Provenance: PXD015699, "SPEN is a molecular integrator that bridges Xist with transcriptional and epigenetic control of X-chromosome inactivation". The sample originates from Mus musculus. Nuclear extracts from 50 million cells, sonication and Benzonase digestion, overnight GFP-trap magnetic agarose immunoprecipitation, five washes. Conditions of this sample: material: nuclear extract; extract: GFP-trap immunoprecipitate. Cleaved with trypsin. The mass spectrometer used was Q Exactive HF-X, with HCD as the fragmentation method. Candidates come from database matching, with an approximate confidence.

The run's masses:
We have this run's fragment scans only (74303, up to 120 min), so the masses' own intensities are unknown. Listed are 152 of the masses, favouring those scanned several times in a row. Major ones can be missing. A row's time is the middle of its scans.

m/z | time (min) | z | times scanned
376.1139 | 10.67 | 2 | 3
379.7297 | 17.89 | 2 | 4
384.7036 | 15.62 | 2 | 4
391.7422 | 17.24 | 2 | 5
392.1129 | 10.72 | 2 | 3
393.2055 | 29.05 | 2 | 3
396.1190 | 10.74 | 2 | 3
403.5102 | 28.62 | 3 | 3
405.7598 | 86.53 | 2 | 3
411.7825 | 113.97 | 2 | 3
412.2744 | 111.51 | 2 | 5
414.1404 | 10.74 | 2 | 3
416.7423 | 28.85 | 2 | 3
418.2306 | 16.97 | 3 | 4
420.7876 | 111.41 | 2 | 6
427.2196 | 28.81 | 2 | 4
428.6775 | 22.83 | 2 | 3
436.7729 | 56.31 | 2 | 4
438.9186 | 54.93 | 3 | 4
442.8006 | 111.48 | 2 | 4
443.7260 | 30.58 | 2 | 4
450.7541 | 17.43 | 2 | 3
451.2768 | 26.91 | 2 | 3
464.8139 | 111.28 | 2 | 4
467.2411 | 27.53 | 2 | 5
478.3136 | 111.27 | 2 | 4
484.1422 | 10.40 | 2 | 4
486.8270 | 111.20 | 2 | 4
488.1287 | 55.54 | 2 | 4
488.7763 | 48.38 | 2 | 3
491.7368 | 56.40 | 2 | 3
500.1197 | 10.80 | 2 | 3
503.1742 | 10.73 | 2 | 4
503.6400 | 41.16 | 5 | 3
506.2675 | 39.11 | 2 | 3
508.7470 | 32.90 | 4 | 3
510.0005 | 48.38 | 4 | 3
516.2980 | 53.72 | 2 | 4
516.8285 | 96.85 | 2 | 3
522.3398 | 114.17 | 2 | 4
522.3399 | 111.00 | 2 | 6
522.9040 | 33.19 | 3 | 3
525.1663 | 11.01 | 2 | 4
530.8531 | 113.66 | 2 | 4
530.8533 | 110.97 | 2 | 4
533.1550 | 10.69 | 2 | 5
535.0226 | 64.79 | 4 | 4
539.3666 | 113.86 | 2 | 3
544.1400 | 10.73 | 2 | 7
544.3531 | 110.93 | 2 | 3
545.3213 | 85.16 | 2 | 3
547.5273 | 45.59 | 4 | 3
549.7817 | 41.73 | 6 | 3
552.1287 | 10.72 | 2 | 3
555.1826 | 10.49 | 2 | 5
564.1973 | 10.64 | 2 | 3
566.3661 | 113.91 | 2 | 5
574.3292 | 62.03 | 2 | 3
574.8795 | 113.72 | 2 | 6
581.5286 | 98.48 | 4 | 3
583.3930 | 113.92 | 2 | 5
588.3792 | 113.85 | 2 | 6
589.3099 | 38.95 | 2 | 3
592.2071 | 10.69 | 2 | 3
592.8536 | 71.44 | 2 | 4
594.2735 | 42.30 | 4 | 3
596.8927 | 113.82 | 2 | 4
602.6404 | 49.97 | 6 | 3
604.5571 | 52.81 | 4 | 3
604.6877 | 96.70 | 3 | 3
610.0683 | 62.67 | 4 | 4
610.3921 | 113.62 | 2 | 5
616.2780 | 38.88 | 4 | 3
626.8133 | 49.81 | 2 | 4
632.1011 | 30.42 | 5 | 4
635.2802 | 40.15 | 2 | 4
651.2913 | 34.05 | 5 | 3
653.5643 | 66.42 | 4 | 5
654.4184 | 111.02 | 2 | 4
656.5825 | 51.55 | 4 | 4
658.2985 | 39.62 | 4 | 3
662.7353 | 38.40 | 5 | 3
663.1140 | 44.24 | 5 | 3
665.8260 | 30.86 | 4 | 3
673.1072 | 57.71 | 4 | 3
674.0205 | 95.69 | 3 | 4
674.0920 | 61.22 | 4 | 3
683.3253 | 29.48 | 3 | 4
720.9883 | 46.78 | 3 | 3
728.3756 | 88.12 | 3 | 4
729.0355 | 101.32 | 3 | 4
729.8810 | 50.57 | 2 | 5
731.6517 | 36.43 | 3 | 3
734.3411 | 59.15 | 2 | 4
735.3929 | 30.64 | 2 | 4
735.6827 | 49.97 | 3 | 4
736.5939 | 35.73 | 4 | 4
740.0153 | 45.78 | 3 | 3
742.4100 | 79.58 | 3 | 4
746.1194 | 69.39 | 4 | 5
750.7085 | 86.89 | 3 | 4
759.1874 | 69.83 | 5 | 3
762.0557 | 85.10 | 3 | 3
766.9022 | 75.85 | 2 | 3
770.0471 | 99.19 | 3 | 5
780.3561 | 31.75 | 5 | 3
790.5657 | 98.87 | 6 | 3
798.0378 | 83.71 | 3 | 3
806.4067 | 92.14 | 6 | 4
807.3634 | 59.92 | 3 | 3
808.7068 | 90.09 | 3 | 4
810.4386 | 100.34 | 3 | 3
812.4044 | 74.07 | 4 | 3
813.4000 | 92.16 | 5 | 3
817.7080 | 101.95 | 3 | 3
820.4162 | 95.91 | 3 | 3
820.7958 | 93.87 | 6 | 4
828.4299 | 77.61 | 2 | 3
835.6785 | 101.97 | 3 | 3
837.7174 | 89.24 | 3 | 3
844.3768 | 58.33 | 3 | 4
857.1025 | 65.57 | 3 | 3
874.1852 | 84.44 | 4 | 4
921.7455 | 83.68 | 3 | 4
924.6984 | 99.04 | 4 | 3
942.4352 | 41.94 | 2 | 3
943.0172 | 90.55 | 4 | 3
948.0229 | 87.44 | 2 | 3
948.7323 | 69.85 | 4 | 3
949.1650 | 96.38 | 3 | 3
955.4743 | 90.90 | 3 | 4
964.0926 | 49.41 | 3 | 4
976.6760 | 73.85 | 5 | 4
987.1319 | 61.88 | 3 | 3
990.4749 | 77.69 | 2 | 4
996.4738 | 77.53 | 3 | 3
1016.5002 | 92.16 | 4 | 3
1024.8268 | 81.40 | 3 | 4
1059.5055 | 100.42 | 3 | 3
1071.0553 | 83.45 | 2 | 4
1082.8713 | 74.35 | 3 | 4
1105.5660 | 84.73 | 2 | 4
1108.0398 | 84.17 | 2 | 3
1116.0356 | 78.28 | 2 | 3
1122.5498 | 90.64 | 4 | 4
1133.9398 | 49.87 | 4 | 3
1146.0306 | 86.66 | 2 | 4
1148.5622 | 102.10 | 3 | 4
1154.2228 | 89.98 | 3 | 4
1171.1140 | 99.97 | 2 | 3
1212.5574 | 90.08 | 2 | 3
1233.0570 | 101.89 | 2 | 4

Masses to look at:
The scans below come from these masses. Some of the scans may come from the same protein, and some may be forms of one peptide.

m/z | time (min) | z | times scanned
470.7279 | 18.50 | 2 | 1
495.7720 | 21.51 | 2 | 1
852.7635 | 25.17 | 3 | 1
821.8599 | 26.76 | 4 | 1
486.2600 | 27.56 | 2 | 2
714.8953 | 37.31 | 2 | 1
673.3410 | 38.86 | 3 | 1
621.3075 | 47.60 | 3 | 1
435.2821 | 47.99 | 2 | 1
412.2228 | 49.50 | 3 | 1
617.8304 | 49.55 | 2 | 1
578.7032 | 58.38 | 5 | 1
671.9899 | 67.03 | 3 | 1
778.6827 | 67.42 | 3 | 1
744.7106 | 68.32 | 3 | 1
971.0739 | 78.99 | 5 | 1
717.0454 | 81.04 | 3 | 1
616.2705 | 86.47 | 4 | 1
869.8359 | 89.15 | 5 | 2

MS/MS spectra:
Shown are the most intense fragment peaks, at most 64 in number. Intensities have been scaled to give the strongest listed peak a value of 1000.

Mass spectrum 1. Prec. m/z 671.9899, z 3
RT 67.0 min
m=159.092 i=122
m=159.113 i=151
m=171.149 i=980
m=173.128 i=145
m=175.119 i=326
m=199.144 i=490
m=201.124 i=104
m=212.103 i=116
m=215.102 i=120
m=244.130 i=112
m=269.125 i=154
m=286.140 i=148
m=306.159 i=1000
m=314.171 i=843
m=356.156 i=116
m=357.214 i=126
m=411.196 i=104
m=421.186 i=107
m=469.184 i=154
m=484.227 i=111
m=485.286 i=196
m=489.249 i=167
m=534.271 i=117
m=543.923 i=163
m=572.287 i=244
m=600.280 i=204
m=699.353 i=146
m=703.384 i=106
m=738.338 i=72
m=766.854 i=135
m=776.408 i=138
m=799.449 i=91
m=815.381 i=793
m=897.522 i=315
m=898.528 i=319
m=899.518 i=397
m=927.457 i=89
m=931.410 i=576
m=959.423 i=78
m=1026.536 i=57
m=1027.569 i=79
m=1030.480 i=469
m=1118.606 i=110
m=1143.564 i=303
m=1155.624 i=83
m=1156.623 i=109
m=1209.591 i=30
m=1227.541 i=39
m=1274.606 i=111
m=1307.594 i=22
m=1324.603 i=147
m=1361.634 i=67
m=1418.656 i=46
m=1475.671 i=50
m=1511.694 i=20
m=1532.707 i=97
What each peak is:
y1 +R 175.119
y2 +M 306.159
y3 +D 421.186
y4 +L 534.271
y7 +MEH 931.410
y8 +V 1030.480
y9 +L 1143.564
y9^2 572.287
y10 +M 1274.606
y11 +S 1361.634
y12 +G 1418.656
y13 +G 1475.671
y13^2 738.338
y14 +G 1532.707
y14^2 766.854
y15^2 +P 815.381
b2 +VV 199.144
b3 +D 314.171
a2 171.149
internal PGG 212.103
internal VD 215.102
internal PGGG 269.125
internal VDA 286.140
internal PGGGS 356.156
Sequence: VVDAPGGGSMLVMEHLDMR [99%]
Protein: Ketosamine-3-kinase (Fn3krp, Q8K274)

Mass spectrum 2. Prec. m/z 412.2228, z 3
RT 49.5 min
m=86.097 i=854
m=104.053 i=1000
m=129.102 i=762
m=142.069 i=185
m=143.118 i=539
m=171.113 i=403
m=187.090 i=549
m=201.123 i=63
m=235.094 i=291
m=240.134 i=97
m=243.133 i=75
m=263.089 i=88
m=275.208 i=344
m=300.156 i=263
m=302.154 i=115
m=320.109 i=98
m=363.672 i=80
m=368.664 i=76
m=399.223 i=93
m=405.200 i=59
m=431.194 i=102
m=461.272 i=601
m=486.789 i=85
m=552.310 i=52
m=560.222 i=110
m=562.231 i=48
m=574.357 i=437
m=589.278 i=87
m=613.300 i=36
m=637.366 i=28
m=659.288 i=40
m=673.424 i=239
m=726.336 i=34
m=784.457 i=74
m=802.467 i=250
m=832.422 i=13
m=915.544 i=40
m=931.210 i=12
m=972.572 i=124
What each peak is:
y2 +KK 275.208
y4 +GE 461.272
y5 +L 574.357
y6 +V 673.424
y7 +E 802.467
y8 +L 915.544
y9 +G 972.572
y9^2 486.789
y10^2 +M 552.310
b2 +MM 263.089
b3 +G 320.109
b5 +LE 562.231
y1-H2O 129.102
y7-H2O 784.457
a2 235.094
internal GL-CO 143.118
internal GL 171.113
internal LE 243.133
internal GLE 300.156
internal MGL 302.154
internal GLEV 399.223
internal MGLE 431.194
imm. L/I 86.097
imm. M 104.053
Sequence: MMGLEVLGEKK [99%]
Protein: RNA cytosine C(5)-methyltransferase NSUN2 (Nsun2, Q1HFZ0)

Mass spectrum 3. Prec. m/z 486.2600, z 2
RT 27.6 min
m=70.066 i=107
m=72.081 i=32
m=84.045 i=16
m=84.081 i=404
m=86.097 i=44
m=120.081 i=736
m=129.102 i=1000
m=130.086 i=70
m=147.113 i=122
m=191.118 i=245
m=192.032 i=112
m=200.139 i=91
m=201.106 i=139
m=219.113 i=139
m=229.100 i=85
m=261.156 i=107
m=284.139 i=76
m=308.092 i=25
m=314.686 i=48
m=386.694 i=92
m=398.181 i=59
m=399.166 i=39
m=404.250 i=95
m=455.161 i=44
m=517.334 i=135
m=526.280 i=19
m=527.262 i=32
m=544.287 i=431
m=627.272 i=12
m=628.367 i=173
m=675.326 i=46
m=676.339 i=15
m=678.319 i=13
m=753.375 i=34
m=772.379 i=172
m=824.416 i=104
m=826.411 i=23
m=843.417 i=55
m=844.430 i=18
What each peak is:
y1 +K 147.113
y2 +N 261.156
y4 +PW 544.287
y5 +M 675.326
y6 +P 772.379
y6^2 386.694
y7 +A 843.417
b2 +KA 200.139
y1-H2O 129.102
y1-NH3 130.086
y4-H2O 526.280
y4-NH3 527.262
internal PWN 398.181
imm. P 70.066
imm. K-NH3 84.081
Sequence: KAPMPWNK [99%]
Protein: RNA cytosine C(5)-methyltransferase NSUN2 (Nsun2, Q1HFZ0)

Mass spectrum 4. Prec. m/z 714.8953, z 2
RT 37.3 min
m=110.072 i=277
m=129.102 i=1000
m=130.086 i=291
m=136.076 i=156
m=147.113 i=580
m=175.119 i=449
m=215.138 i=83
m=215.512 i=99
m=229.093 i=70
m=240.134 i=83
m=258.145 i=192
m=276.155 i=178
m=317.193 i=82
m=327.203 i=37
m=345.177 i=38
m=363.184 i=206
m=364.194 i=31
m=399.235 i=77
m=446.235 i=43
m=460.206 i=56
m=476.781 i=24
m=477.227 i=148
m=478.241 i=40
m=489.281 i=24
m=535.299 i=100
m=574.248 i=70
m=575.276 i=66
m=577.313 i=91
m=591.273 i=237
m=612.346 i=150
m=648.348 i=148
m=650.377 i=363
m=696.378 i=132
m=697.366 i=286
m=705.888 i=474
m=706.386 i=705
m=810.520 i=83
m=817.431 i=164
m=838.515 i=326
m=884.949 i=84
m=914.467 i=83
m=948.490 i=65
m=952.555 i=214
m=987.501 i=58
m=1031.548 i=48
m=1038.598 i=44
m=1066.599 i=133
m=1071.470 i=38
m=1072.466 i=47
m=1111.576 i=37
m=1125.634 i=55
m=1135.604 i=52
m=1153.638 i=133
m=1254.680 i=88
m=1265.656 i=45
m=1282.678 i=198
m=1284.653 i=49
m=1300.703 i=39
What each peak is:
y1 +K 147.113
y2 +E 276.155
y3 +S 363.184
y4 +N 477.227
y5 +N 591.273
y11^2 650.377
b3 +ELR 399.235
b5 +NV 612.346
b7 +LL 838.515
b8 +N 952.555
b8^2 476.781
b9 +N 1066.599
b10 +S 1153.638
b10^2 577.313
b11 +E 1282.678
y1-H2O 129.102
y1-NH3 130.086
y2-H2O 258.145
y3-H2O 345.177
y4-NH3 460.206
y5-NH3 574.248
b11-NH3 1265.656
a2 215.138
a7 810.520
a9 1038.598
a10 1125.634
a11 1254.680
prec-H2O^2 705.888
prec-NH3^2 706.386
internal NN 229.093
internal NVL 327.203
Sequence: ELRNVLLNNSEK [99%]
Protein: RNA cytosine C(5)-methyltransferase NSUN2 (Nsun2, Q1HFZ0)

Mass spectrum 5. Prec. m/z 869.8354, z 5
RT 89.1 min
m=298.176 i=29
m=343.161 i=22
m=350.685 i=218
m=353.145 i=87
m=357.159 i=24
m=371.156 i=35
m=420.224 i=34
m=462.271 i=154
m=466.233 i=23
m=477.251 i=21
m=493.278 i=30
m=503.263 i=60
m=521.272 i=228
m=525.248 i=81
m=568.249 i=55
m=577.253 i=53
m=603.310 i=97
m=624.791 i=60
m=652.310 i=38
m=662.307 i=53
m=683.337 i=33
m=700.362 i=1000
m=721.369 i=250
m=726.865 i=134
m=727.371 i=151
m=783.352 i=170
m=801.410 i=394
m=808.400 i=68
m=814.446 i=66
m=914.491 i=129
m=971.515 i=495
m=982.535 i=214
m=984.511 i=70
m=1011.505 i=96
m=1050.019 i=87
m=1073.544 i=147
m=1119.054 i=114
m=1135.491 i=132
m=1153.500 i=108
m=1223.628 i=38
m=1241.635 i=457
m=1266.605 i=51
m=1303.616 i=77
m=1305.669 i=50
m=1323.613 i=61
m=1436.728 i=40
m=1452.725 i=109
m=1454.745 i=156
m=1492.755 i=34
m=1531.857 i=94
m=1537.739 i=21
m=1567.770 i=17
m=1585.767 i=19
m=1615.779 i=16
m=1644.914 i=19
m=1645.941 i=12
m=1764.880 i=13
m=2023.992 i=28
What each peak is:
y6 727.371
y8 +AW 984.511
y12 1452.725
y12^2 726.865
y13 +Y 1615.779
y13^2 808.400
y17^2 1050.019
y17^3 700.362
b10 1266.605
b17^2 1011.505
internal PLS 298.176
Sequence: YFKELEDLEVDGQKVEVPQPLSWYPEELAWHTNLSR [60%]; or something unlisted [40%]
Protein: RNA cytosine C(5)-methyltransferase NSUN2 (Nsun2, Q1HFZ0), if the peptide is right
Probable second peptide in the scan: GAMPPAPVPPGTPAPPGPATMMPDGTLGLTPPTTER (4+), giving b4 357.159, b6 525.248, y5 603.310, b8 721.369, y7 801.410, y8 914.491, y9 971.515, b12 1073.544, b14 1241.635, y14 1454.745, b17 1492.755

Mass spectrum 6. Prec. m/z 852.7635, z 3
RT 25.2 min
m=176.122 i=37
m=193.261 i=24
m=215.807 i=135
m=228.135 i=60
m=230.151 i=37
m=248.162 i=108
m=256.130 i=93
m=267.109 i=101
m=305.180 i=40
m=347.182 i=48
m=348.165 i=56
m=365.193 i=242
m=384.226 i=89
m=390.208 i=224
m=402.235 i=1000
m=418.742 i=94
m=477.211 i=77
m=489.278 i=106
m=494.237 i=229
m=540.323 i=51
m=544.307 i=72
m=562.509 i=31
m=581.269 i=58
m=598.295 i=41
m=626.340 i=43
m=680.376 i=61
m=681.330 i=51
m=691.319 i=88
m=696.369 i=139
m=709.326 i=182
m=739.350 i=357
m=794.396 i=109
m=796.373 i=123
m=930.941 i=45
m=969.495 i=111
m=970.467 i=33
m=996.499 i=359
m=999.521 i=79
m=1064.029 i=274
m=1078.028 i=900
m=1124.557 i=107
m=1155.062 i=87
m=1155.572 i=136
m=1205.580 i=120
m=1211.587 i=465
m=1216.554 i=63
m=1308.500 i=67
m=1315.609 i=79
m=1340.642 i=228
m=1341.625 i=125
What each peak is:
y2 +TK 248.162
y3 +G 305.180
y4 +P 402.235
y6 +AA 544.307
y10 969.495
y19^2 930.941
y22^3 +VQQ 739.350
b9 999.521
b15^2 794.396
b21^2 1078.028
b23^2 +PG 1155.062
b24^2 +T 1205.580
y2-H2O 230.151
y4-H2O 384.226
y5-H2O^2 228.135
b11-H2O 1155.572
internal PGT 256.130
Sequence: ALRVQQSSESSGNSRPQAEAAPGTK [90%]
Protein: Zinc finger CCCH domain-containing protein 11A (Zc3h11a, Q6NZF1)
Probable second peptide in the scan: INHESQWPSHVSQR (2+), giving b3 365.193, y3 390.208, y4 489.278, b4 494.237, b5 581.269, y5 626.340, b6 709.326, y8 996.499, y9 1124.557, y10 1211.587, b10 1216.554, b11 1315.609

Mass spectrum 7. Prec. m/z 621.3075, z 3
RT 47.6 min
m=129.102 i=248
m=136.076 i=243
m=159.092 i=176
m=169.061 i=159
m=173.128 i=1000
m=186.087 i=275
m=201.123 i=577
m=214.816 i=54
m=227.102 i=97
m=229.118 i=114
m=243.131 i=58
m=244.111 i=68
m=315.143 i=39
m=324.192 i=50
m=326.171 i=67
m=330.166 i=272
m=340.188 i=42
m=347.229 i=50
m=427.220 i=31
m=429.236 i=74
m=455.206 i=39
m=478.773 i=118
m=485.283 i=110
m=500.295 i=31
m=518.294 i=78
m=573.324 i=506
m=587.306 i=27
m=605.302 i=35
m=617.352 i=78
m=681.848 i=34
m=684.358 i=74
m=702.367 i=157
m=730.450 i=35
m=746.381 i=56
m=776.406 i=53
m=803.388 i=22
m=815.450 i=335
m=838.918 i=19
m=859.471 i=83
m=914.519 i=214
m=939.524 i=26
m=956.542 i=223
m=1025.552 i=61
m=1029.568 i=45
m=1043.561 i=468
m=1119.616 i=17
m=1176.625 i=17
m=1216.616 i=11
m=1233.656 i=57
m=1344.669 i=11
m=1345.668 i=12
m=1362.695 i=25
What each peak is:
y4 518.294
y5 +V 617.352
y6 +I 730.450
y8 +PE 956.542
y8^2 478.773
y9 +Y 1119.616
y10 +G 1176.625
y11 +G 1233.656
y12 +E 1362.695
y12^2 681.848
y14^2 +GW 803.388
y15^2 +A 838.918
b2 +GQ 186.087
y1-H2O 129.102
y8-NH3 939.524
y11-NH3 1216.616
y12-H2O 1344.669
y12-NH3 1345.668
b2-NH3 169.061
internal AGW 315.143
internal PEI 340.188
imm. Y 136.076
imm. W 159.092
Sequence: GQAGWEGGYPEIVKENK [99%]
Protein: RNA cytosine C(5)-methyltransferase NSUN2 (Nsun2, Q1HFZ0)

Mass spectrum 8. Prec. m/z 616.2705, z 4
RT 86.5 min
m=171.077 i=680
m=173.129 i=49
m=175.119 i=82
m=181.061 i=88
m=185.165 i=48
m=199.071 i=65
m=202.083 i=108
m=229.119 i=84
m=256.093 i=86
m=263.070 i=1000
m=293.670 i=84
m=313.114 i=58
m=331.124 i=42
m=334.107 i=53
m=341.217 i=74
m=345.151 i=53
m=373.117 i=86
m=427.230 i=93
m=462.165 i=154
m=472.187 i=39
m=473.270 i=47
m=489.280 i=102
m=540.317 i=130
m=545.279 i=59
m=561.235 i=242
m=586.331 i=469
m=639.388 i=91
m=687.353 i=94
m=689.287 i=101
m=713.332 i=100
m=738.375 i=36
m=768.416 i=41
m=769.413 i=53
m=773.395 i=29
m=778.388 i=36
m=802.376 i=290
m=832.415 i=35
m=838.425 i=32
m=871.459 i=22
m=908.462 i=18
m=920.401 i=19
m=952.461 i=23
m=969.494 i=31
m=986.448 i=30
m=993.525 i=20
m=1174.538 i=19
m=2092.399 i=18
What each peak is: -
Sequence: no reliable match

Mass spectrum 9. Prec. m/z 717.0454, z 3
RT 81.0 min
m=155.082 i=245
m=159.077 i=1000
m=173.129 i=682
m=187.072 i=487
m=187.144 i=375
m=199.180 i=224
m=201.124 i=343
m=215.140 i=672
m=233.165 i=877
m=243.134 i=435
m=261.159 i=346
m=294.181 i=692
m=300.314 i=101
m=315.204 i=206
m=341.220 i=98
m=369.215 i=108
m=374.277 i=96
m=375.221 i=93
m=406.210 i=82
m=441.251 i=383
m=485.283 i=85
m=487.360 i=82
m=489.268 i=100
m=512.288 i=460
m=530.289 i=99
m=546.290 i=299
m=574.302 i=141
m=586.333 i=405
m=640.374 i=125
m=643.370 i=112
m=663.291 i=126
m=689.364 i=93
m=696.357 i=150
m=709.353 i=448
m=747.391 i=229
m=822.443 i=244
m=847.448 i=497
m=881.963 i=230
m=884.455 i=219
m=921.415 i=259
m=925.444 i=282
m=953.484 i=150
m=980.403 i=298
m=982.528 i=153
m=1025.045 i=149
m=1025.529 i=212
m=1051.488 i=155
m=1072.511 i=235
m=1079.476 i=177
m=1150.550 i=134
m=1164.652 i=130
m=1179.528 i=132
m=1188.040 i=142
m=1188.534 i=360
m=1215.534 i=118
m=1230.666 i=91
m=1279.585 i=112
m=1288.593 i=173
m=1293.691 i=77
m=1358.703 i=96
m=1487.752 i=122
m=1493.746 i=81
What each peak is:
y3 +PAK 315.204
y5 +TN 530.289
y6 +L 643.370
y11 1293.691
y13^2 +AE 747.391
y15^2 +TV 847.448
b11 1150.550
y2-NH3 201.124
y5-H2O 512.288
Sequence: STGPITVAEYMKEVLTNPAK [90%]
Protein: Protein arginine methyltransferase NDUFAF7, mitochondrial (Ndufaf7, Q9CWG8)
Probable second peptide in the scan: MNCDRVFNVFCLYGNVEK (3+), giving y4 489.268, y5 546.290, y6 709.353, y7 822.443, y8 925.444, y9 1072.511, b9 1079.476

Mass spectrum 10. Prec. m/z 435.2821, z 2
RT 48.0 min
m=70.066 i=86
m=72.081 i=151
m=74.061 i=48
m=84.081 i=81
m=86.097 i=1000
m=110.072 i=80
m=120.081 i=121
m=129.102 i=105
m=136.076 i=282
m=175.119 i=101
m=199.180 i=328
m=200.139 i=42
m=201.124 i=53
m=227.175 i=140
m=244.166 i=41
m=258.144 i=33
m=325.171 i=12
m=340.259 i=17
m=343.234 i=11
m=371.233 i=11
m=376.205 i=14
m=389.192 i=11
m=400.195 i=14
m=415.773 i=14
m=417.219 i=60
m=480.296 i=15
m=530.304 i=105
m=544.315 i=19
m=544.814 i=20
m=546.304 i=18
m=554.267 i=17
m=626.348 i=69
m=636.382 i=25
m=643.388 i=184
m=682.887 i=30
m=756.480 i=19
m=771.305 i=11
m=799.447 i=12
What each peak is:
y1 +R 175.119
y3 +QN 417.219
y4 +L 530.304
y5 +L 643.388
b2 +LL 227.175
b3 +L 340.259
y3-NH3 400.195
a2 199.180
imm. L/I 86.097
Sequence: LLLLQNR [99%]
Protein: Zinc finger MYM-type protein 5 (Zmym5, Q3U2E2)

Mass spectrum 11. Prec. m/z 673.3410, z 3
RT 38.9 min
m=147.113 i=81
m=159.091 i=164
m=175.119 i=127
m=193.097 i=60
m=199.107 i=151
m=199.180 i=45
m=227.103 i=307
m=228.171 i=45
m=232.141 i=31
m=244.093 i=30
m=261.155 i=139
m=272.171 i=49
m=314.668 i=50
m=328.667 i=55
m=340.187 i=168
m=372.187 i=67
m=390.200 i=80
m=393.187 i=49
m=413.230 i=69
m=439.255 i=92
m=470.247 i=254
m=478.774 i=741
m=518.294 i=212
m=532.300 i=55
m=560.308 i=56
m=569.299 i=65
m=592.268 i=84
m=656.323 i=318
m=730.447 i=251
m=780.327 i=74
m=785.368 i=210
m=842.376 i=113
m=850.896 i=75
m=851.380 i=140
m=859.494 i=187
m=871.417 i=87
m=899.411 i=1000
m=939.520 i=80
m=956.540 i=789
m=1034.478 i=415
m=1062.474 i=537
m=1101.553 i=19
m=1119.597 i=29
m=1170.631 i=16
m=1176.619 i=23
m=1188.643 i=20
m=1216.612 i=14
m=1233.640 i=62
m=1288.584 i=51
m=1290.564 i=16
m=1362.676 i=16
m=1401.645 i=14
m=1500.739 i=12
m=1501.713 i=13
Against scan 7, the neutral mass is about 156.10 Da heavier. The peaks in common include scan 7's y4, y6, y8, y8^2, y9, y10, y11 and y12.
What each peak is:
y1 +K 147.113
y2 +N 261.155
y3 +E 390.200
y4 +K 518.294
y6 +IV 730.447
y7 +E 859.494
y8 +P 956.540
y8^2 478.774
y9 +Y 1119.597
y9^2 560.308
y10 +G 1176.619
y11 +G 1233.640
y12 +E 1362.676
b4 413.230
b5 +G 470.247
b6 +W 656.323
b6^2 328.667
b7 +E 785.368
b7^2 393.187
b8 +G 842.376
b9 +G 899.411
b10 +Y 1062.474
b12 +PE 1288.584
b13 +I 1401.645
b14 +V 1500.739
y3-H2O 372.187
y8-NH3 939.520
y11-NH3 1216.612
a9 871.417
a10 1034.478
internal PE-CO 199.107
internal PE 227.103
internal VK 228.171
internal EN 244.093
internal PEI 340.187
internal PEIV 439.255
imm. W 159.091
Sequence: RGQAGWEGGYPEIVKENK [99%]
Protein: RNA cytosine C(5)-methyltransferase NSUN2 (Nsun2, Q1HFZ0)

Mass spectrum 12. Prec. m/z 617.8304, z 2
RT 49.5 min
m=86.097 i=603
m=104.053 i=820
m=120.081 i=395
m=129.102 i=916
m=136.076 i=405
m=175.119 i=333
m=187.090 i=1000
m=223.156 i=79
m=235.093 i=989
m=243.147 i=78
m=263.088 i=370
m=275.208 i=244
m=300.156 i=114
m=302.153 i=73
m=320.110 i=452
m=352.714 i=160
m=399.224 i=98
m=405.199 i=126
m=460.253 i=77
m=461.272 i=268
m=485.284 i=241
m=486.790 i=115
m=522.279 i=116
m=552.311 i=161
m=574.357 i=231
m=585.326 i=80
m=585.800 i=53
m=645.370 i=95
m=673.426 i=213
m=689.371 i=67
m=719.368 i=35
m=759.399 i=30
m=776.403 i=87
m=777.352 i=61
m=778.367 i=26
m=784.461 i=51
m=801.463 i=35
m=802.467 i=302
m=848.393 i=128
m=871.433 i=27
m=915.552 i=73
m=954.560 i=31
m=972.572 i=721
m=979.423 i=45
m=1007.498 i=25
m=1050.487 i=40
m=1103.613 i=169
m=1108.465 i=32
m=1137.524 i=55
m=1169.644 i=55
Same neutral mass as scan 2, in a different charge state and at about the same time. Recurring here: that scan's y4, y5, y6, y7, y8, y9, y9^2 and y10^2.
What each peak is:
y2 +KK 275.208
y4 +GE 461.272
y5 +L 574.357
y6 +V 673.426
y7 +E 802.467
y8 +L 915.552
y9 +G 972.572
y9^2 486.790
y10 +M 1103.613
y10^2 552.311
b2 +MM 263.088
b3 +G 320.110
y1-H2O 129.102
y7-H2O 784.461
y9-H2O 954.560
a2 235.093
internal GLE 300.156
internal MGL 302.153
internal GLEV 399.224
imm. L/I 86.097
imm. M 104.053
Sequence: MMGLEVLGEKK [99%]
Protein: RNA cytosine C(5)-methyltransferase NSUN2 (Nsun2, Q1HFZ0)

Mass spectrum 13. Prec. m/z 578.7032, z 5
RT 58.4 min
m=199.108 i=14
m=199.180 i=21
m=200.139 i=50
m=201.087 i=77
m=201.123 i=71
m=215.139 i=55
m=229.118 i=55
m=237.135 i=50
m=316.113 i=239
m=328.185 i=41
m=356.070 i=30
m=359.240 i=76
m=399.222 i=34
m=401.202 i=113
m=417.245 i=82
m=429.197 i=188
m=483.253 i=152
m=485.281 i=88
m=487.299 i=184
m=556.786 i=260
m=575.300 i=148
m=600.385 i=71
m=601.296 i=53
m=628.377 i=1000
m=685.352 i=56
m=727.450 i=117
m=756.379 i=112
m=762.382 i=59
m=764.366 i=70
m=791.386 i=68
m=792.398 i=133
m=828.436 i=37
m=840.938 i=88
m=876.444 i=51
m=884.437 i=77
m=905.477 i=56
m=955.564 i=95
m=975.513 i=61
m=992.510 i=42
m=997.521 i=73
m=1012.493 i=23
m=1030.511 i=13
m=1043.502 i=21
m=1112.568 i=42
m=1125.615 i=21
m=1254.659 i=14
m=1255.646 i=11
What each peak is:
y3 +LER 417.245
y5^3 +MH 229.118
y6 +A 756.379
y7 +Q 884.437
y8 +L 997.521
y9 +K 1125.615
y10 +E 1254.659
y14^2 840.938
b8^2 483.253
b9 +F 1112.568
b9^2 556.786
prec-NH3^5 575.300
Sequence: HTQIRPTMFPPTDLEKLQAMHLER [90%]
Protein: RNA cytosine C(5)-methyltransferase NSUN2 (Nsun2, Q1HFZ0)

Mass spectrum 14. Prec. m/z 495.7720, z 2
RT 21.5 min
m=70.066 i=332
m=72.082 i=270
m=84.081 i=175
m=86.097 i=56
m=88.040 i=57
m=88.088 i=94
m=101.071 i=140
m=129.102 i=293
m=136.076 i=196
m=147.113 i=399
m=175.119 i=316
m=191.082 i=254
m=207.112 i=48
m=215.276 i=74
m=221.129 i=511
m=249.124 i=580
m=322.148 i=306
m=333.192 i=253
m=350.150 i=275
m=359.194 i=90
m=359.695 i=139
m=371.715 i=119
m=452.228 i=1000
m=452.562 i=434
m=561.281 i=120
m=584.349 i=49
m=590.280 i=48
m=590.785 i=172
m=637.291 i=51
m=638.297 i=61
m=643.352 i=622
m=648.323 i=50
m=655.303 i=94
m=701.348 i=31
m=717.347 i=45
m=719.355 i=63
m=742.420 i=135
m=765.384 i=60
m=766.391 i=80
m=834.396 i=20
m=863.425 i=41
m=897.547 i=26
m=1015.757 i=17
What each peak is:
y1 +R 175.119
y5 643.352
y6 +V 742.420
y6^2 371.715
b2 +TF 249.124
a2 221.129
imm. P 70.066
imm. V 72.082
imm. K-NH3 84.081
Sequence: TFVPKNER [30%]; or something unlisted [70%]
Protein: RNA cytosine C(5)-methyltransferase NSUN2 (Nsun2, Q1HFZ0), if the peptide is right

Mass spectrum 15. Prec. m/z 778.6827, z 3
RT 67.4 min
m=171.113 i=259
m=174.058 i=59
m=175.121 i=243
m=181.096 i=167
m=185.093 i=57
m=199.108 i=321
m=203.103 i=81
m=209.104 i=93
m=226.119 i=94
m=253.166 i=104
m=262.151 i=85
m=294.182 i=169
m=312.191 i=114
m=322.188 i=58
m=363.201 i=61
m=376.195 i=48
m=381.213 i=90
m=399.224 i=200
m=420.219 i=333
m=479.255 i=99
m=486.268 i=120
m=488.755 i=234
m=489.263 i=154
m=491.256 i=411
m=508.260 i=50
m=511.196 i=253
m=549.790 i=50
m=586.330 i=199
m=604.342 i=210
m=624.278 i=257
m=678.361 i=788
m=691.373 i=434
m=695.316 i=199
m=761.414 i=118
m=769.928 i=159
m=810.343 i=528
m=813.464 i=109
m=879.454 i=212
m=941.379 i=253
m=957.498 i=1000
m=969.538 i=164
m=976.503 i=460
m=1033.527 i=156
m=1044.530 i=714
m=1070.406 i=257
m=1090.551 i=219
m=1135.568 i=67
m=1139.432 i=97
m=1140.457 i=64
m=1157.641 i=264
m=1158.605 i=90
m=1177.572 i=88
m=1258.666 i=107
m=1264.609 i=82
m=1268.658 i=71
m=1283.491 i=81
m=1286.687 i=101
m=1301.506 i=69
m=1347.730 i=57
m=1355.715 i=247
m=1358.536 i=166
What each peak is:
y1 +R 175.121
y2 +S 262.151
y3 +T 363.201
y4 +G 420.219
y5 +A 491.256
y6 +L 604.342
y7 +S 691.373
y9 +TS 879.454
y10 +P 976.503
y10^2 488.755
y11 +G 1033.527
y12 +G 1090.551
y13 +S 1177.572
y14 +S 1264.609
b1 +[Acetyl]-M 174.058
b4 +EAH 511.196
b5 +L 624.278
b6 +A 695.316
b7 +D 810.343
b8 +M 941.379
b12 1301.506
b13 +G 1358.536
y6-H2O 586.330
y11-H2O^2 508.260
b12-H2O 1283.491
internal PT-CO 171.113
internal PT-H2O 181.096
internal PT 199.108
internal AH 209.104
internal AHL 322.188
Sequence: [Acetyl]-MEAHLADMESSGGPTSSLAGTSR [99%]
Protein: Zinc finger MYM-type protein 5 (Zmym5, Q3U2E2)
Probable second peptide in the scan: TTPTLSPEELLNSR (2+), giving b2 203.103, y3 376.195, y8 957.498, y9 1044.530, y11 1258.666, y12 1355.715

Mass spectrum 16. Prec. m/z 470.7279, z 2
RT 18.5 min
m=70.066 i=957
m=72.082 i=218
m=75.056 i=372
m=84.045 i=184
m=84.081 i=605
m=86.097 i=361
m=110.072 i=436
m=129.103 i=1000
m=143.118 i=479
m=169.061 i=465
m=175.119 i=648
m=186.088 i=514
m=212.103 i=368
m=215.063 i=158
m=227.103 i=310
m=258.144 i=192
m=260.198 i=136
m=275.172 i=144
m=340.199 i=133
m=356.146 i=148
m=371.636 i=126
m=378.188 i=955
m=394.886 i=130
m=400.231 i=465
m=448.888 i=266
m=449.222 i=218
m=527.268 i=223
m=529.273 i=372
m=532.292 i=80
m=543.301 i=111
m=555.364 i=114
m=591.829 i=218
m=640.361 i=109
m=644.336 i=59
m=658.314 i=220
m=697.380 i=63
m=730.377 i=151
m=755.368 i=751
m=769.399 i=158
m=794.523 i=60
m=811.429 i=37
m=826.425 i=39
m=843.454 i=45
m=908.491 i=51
What each peak is:
y1 +R 175.119
y4 +PAG 400.231
y5 +E 529.273
y6 +E 658.314
y7 +P 755.368
y7^2 378.188
b2 +GQ 186.088
b2-NH3 169.061
internal PE 227.103
internal PEE 356.146
imm. P 70.066
imm. E-H2O 84.045
Sequence: GQPEEPAGR [99%]
Protein: Zinc finger CCCH domain-containing protein 11A (Zc3h11a, Q6NZF1)

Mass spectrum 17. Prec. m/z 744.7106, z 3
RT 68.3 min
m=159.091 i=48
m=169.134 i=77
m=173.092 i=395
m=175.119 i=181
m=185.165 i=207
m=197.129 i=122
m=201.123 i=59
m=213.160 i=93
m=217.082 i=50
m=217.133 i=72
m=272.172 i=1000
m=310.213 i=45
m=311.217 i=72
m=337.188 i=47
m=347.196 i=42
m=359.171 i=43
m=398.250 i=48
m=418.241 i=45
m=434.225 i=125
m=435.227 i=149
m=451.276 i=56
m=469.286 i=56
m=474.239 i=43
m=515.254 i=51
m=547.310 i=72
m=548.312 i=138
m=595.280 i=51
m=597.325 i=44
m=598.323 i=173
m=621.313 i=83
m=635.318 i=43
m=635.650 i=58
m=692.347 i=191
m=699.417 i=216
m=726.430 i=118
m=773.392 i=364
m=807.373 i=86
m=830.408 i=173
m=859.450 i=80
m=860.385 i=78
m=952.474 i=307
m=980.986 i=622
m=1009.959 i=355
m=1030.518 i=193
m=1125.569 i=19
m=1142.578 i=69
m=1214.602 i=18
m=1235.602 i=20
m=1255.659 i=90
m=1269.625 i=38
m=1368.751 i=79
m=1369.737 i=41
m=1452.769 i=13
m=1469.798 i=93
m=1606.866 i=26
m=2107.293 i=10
What each peak is:
y1 +R 175.119
y4 +QNG 474.239
y5 +F 621.313
y6 +A 692.347
y7 +D 807.373
y11 1235.602
y14^2 +PGR 773.392
y15^2 +N 830.408
y17^2 +PF 952.474
y18^2 +G 980.986
y19^2 +V 1030.518
b2 +TA 173.092
internal PFN 359.171
Sequence: TAVGPFNPGRIDVTDAFQNGR [99%]
Protein: Zinc finger MYM-type protein 5 (Zmym5, Q3U2E2)

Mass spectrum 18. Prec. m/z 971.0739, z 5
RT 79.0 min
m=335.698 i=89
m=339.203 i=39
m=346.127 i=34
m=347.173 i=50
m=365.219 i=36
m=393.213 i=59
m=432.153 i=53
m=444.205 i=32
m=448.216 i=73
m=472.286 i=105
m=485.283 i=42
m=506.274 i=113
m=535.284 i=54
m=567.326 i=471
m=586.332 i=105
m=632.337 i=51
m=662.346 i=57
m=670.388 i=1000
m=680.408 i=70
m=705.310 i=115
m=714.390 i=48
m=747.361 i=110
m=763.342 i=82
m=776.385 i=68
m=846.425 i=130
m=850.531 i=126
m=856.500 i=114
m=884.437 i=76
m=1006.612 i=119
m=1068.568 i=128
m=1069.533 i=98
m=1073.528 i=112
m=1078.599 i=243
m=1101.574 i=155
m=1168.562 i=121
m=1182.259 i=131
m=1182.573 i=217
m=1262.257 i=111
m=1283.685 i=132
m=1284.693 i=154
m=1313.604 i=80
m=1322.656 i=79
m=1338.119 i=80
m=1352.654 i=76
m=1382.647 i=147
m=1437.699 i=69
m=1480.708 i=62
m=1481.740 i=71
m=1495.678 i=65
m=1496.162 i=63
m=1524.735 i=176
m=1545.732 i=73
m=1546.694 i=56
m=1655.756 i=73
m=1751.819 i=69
What each peak is: -
Sequence: no peptide assigned

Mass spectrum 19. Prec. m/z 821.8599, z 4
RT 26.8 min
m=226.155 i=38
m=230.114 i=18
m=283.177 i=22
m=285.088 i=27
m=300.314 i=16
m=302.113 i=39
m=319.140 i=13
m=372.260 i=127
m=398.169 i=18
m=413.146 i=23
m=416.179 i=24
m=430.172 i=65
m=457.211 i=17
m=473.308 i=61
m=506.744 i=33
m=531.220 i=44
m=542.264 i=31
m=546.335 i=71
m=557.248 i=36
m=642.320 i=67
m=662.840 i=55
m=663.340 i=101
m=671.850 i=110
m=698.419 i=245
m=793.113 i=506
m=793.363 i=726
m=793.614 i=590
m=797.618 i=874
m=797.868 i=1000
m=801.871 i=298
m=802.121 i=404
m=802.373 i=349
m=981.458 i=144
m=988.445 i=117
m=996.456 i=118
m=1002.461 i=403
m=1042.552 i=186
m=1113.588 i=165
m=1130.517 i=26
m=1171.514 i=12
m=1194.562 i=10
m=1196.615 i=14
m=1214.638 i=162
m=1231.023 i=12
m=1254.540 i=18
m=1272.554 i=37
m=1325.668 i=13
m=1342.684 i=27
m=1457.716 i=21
What each peak is: -
Sequence: none found
Some peaks fit a peptide that may have been co-isolated: WDQTADQTPGATPKK (2+), giving b2 302.113, y3 372.260, b3 430.172, y4 473.308, b4 531.220, y7 698.419, y10 1042.552, y11 1113.588, y12 1214.638, b12 1272.554, y14 1457.716

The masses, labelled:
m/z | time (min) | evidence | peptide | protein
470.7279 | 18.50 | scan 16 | GQPEEPAGR | Zc3h11a
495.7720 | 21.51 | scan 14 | TFVPKNER (only a guess) | Nsun2, if the peptide is right
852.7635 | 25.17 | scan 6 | ALRVQQSSESSGNSRPQAEAAPGTK | Zc3h11a
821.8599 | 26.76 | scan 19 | unknown | -
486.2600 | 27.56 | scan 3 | KAPMPWNK | Nsun2
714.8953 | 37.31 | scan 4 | ELRNVLLNNSEK | Nsun2
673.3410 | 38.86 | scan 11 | RGQAGWEGGYPEIVKENK | Nsun2
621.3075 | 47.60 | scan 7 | GQAGWEGGYPEIVKENK | Nsun2
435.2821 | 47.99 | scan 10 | LLLLQNR | Zmym5
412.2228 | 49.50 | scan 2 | MMGLEVLGEKK | Nsun2
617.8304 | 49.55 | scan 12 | MMGLEVLGEKK | Nsun2
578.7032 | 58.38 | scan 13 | HTQIRPTMFPPTDLEKLQAMHLER | Nsun2
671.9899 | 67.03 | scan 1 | VVDAPGGGSMLVMEHLDMR | Fn3krp
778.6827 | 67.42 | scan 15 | [Acetyl]-MEAHLADMESSGGPTSSLAGTSR | Zmym5
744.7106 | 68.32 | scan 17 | TAVGPFNPGRIDVTDAFQNGR | Zmym5
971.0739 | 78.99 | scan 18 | unknown | -
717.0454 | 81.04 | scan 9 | STGPITVAEYMKEVLTNPAK | Ndufaf7
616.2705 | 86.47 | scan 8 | unknown | -
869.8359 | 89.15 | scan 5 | YFKELEDLEVDGQKVEVPQPLSWYPEELAWHTNLSR (uncertain) | Nsun2, if the peptide is right

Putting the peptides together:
- Scans 2, 3, 4, 7, 11, 12 and 13: 6 peptides of RNA cytosine C(5)-methyltransferase NSUN2 (Nsun2, Q1HFZ0). These scans cover residues 29-46, 385-408, 430-437, 565-576 and 700-710 of its 757 residues. Scans 5 and 14 may belong here too.
- Scans 6 and 16: 2 peptides of Zinc finger CCCH domain-containing protein 11A (Zc3h11a, Q6NZF1). These scans cover residues 430-438 and 458-482 of its 792 residues.
- Scans 10, 15 and 17: 3 peptides of Zinc finger MYM-type protein 5 (Zmym5, Q3U2E2). These scans cover residues 1-23, 138-158 and 391-397 of its 627 residues.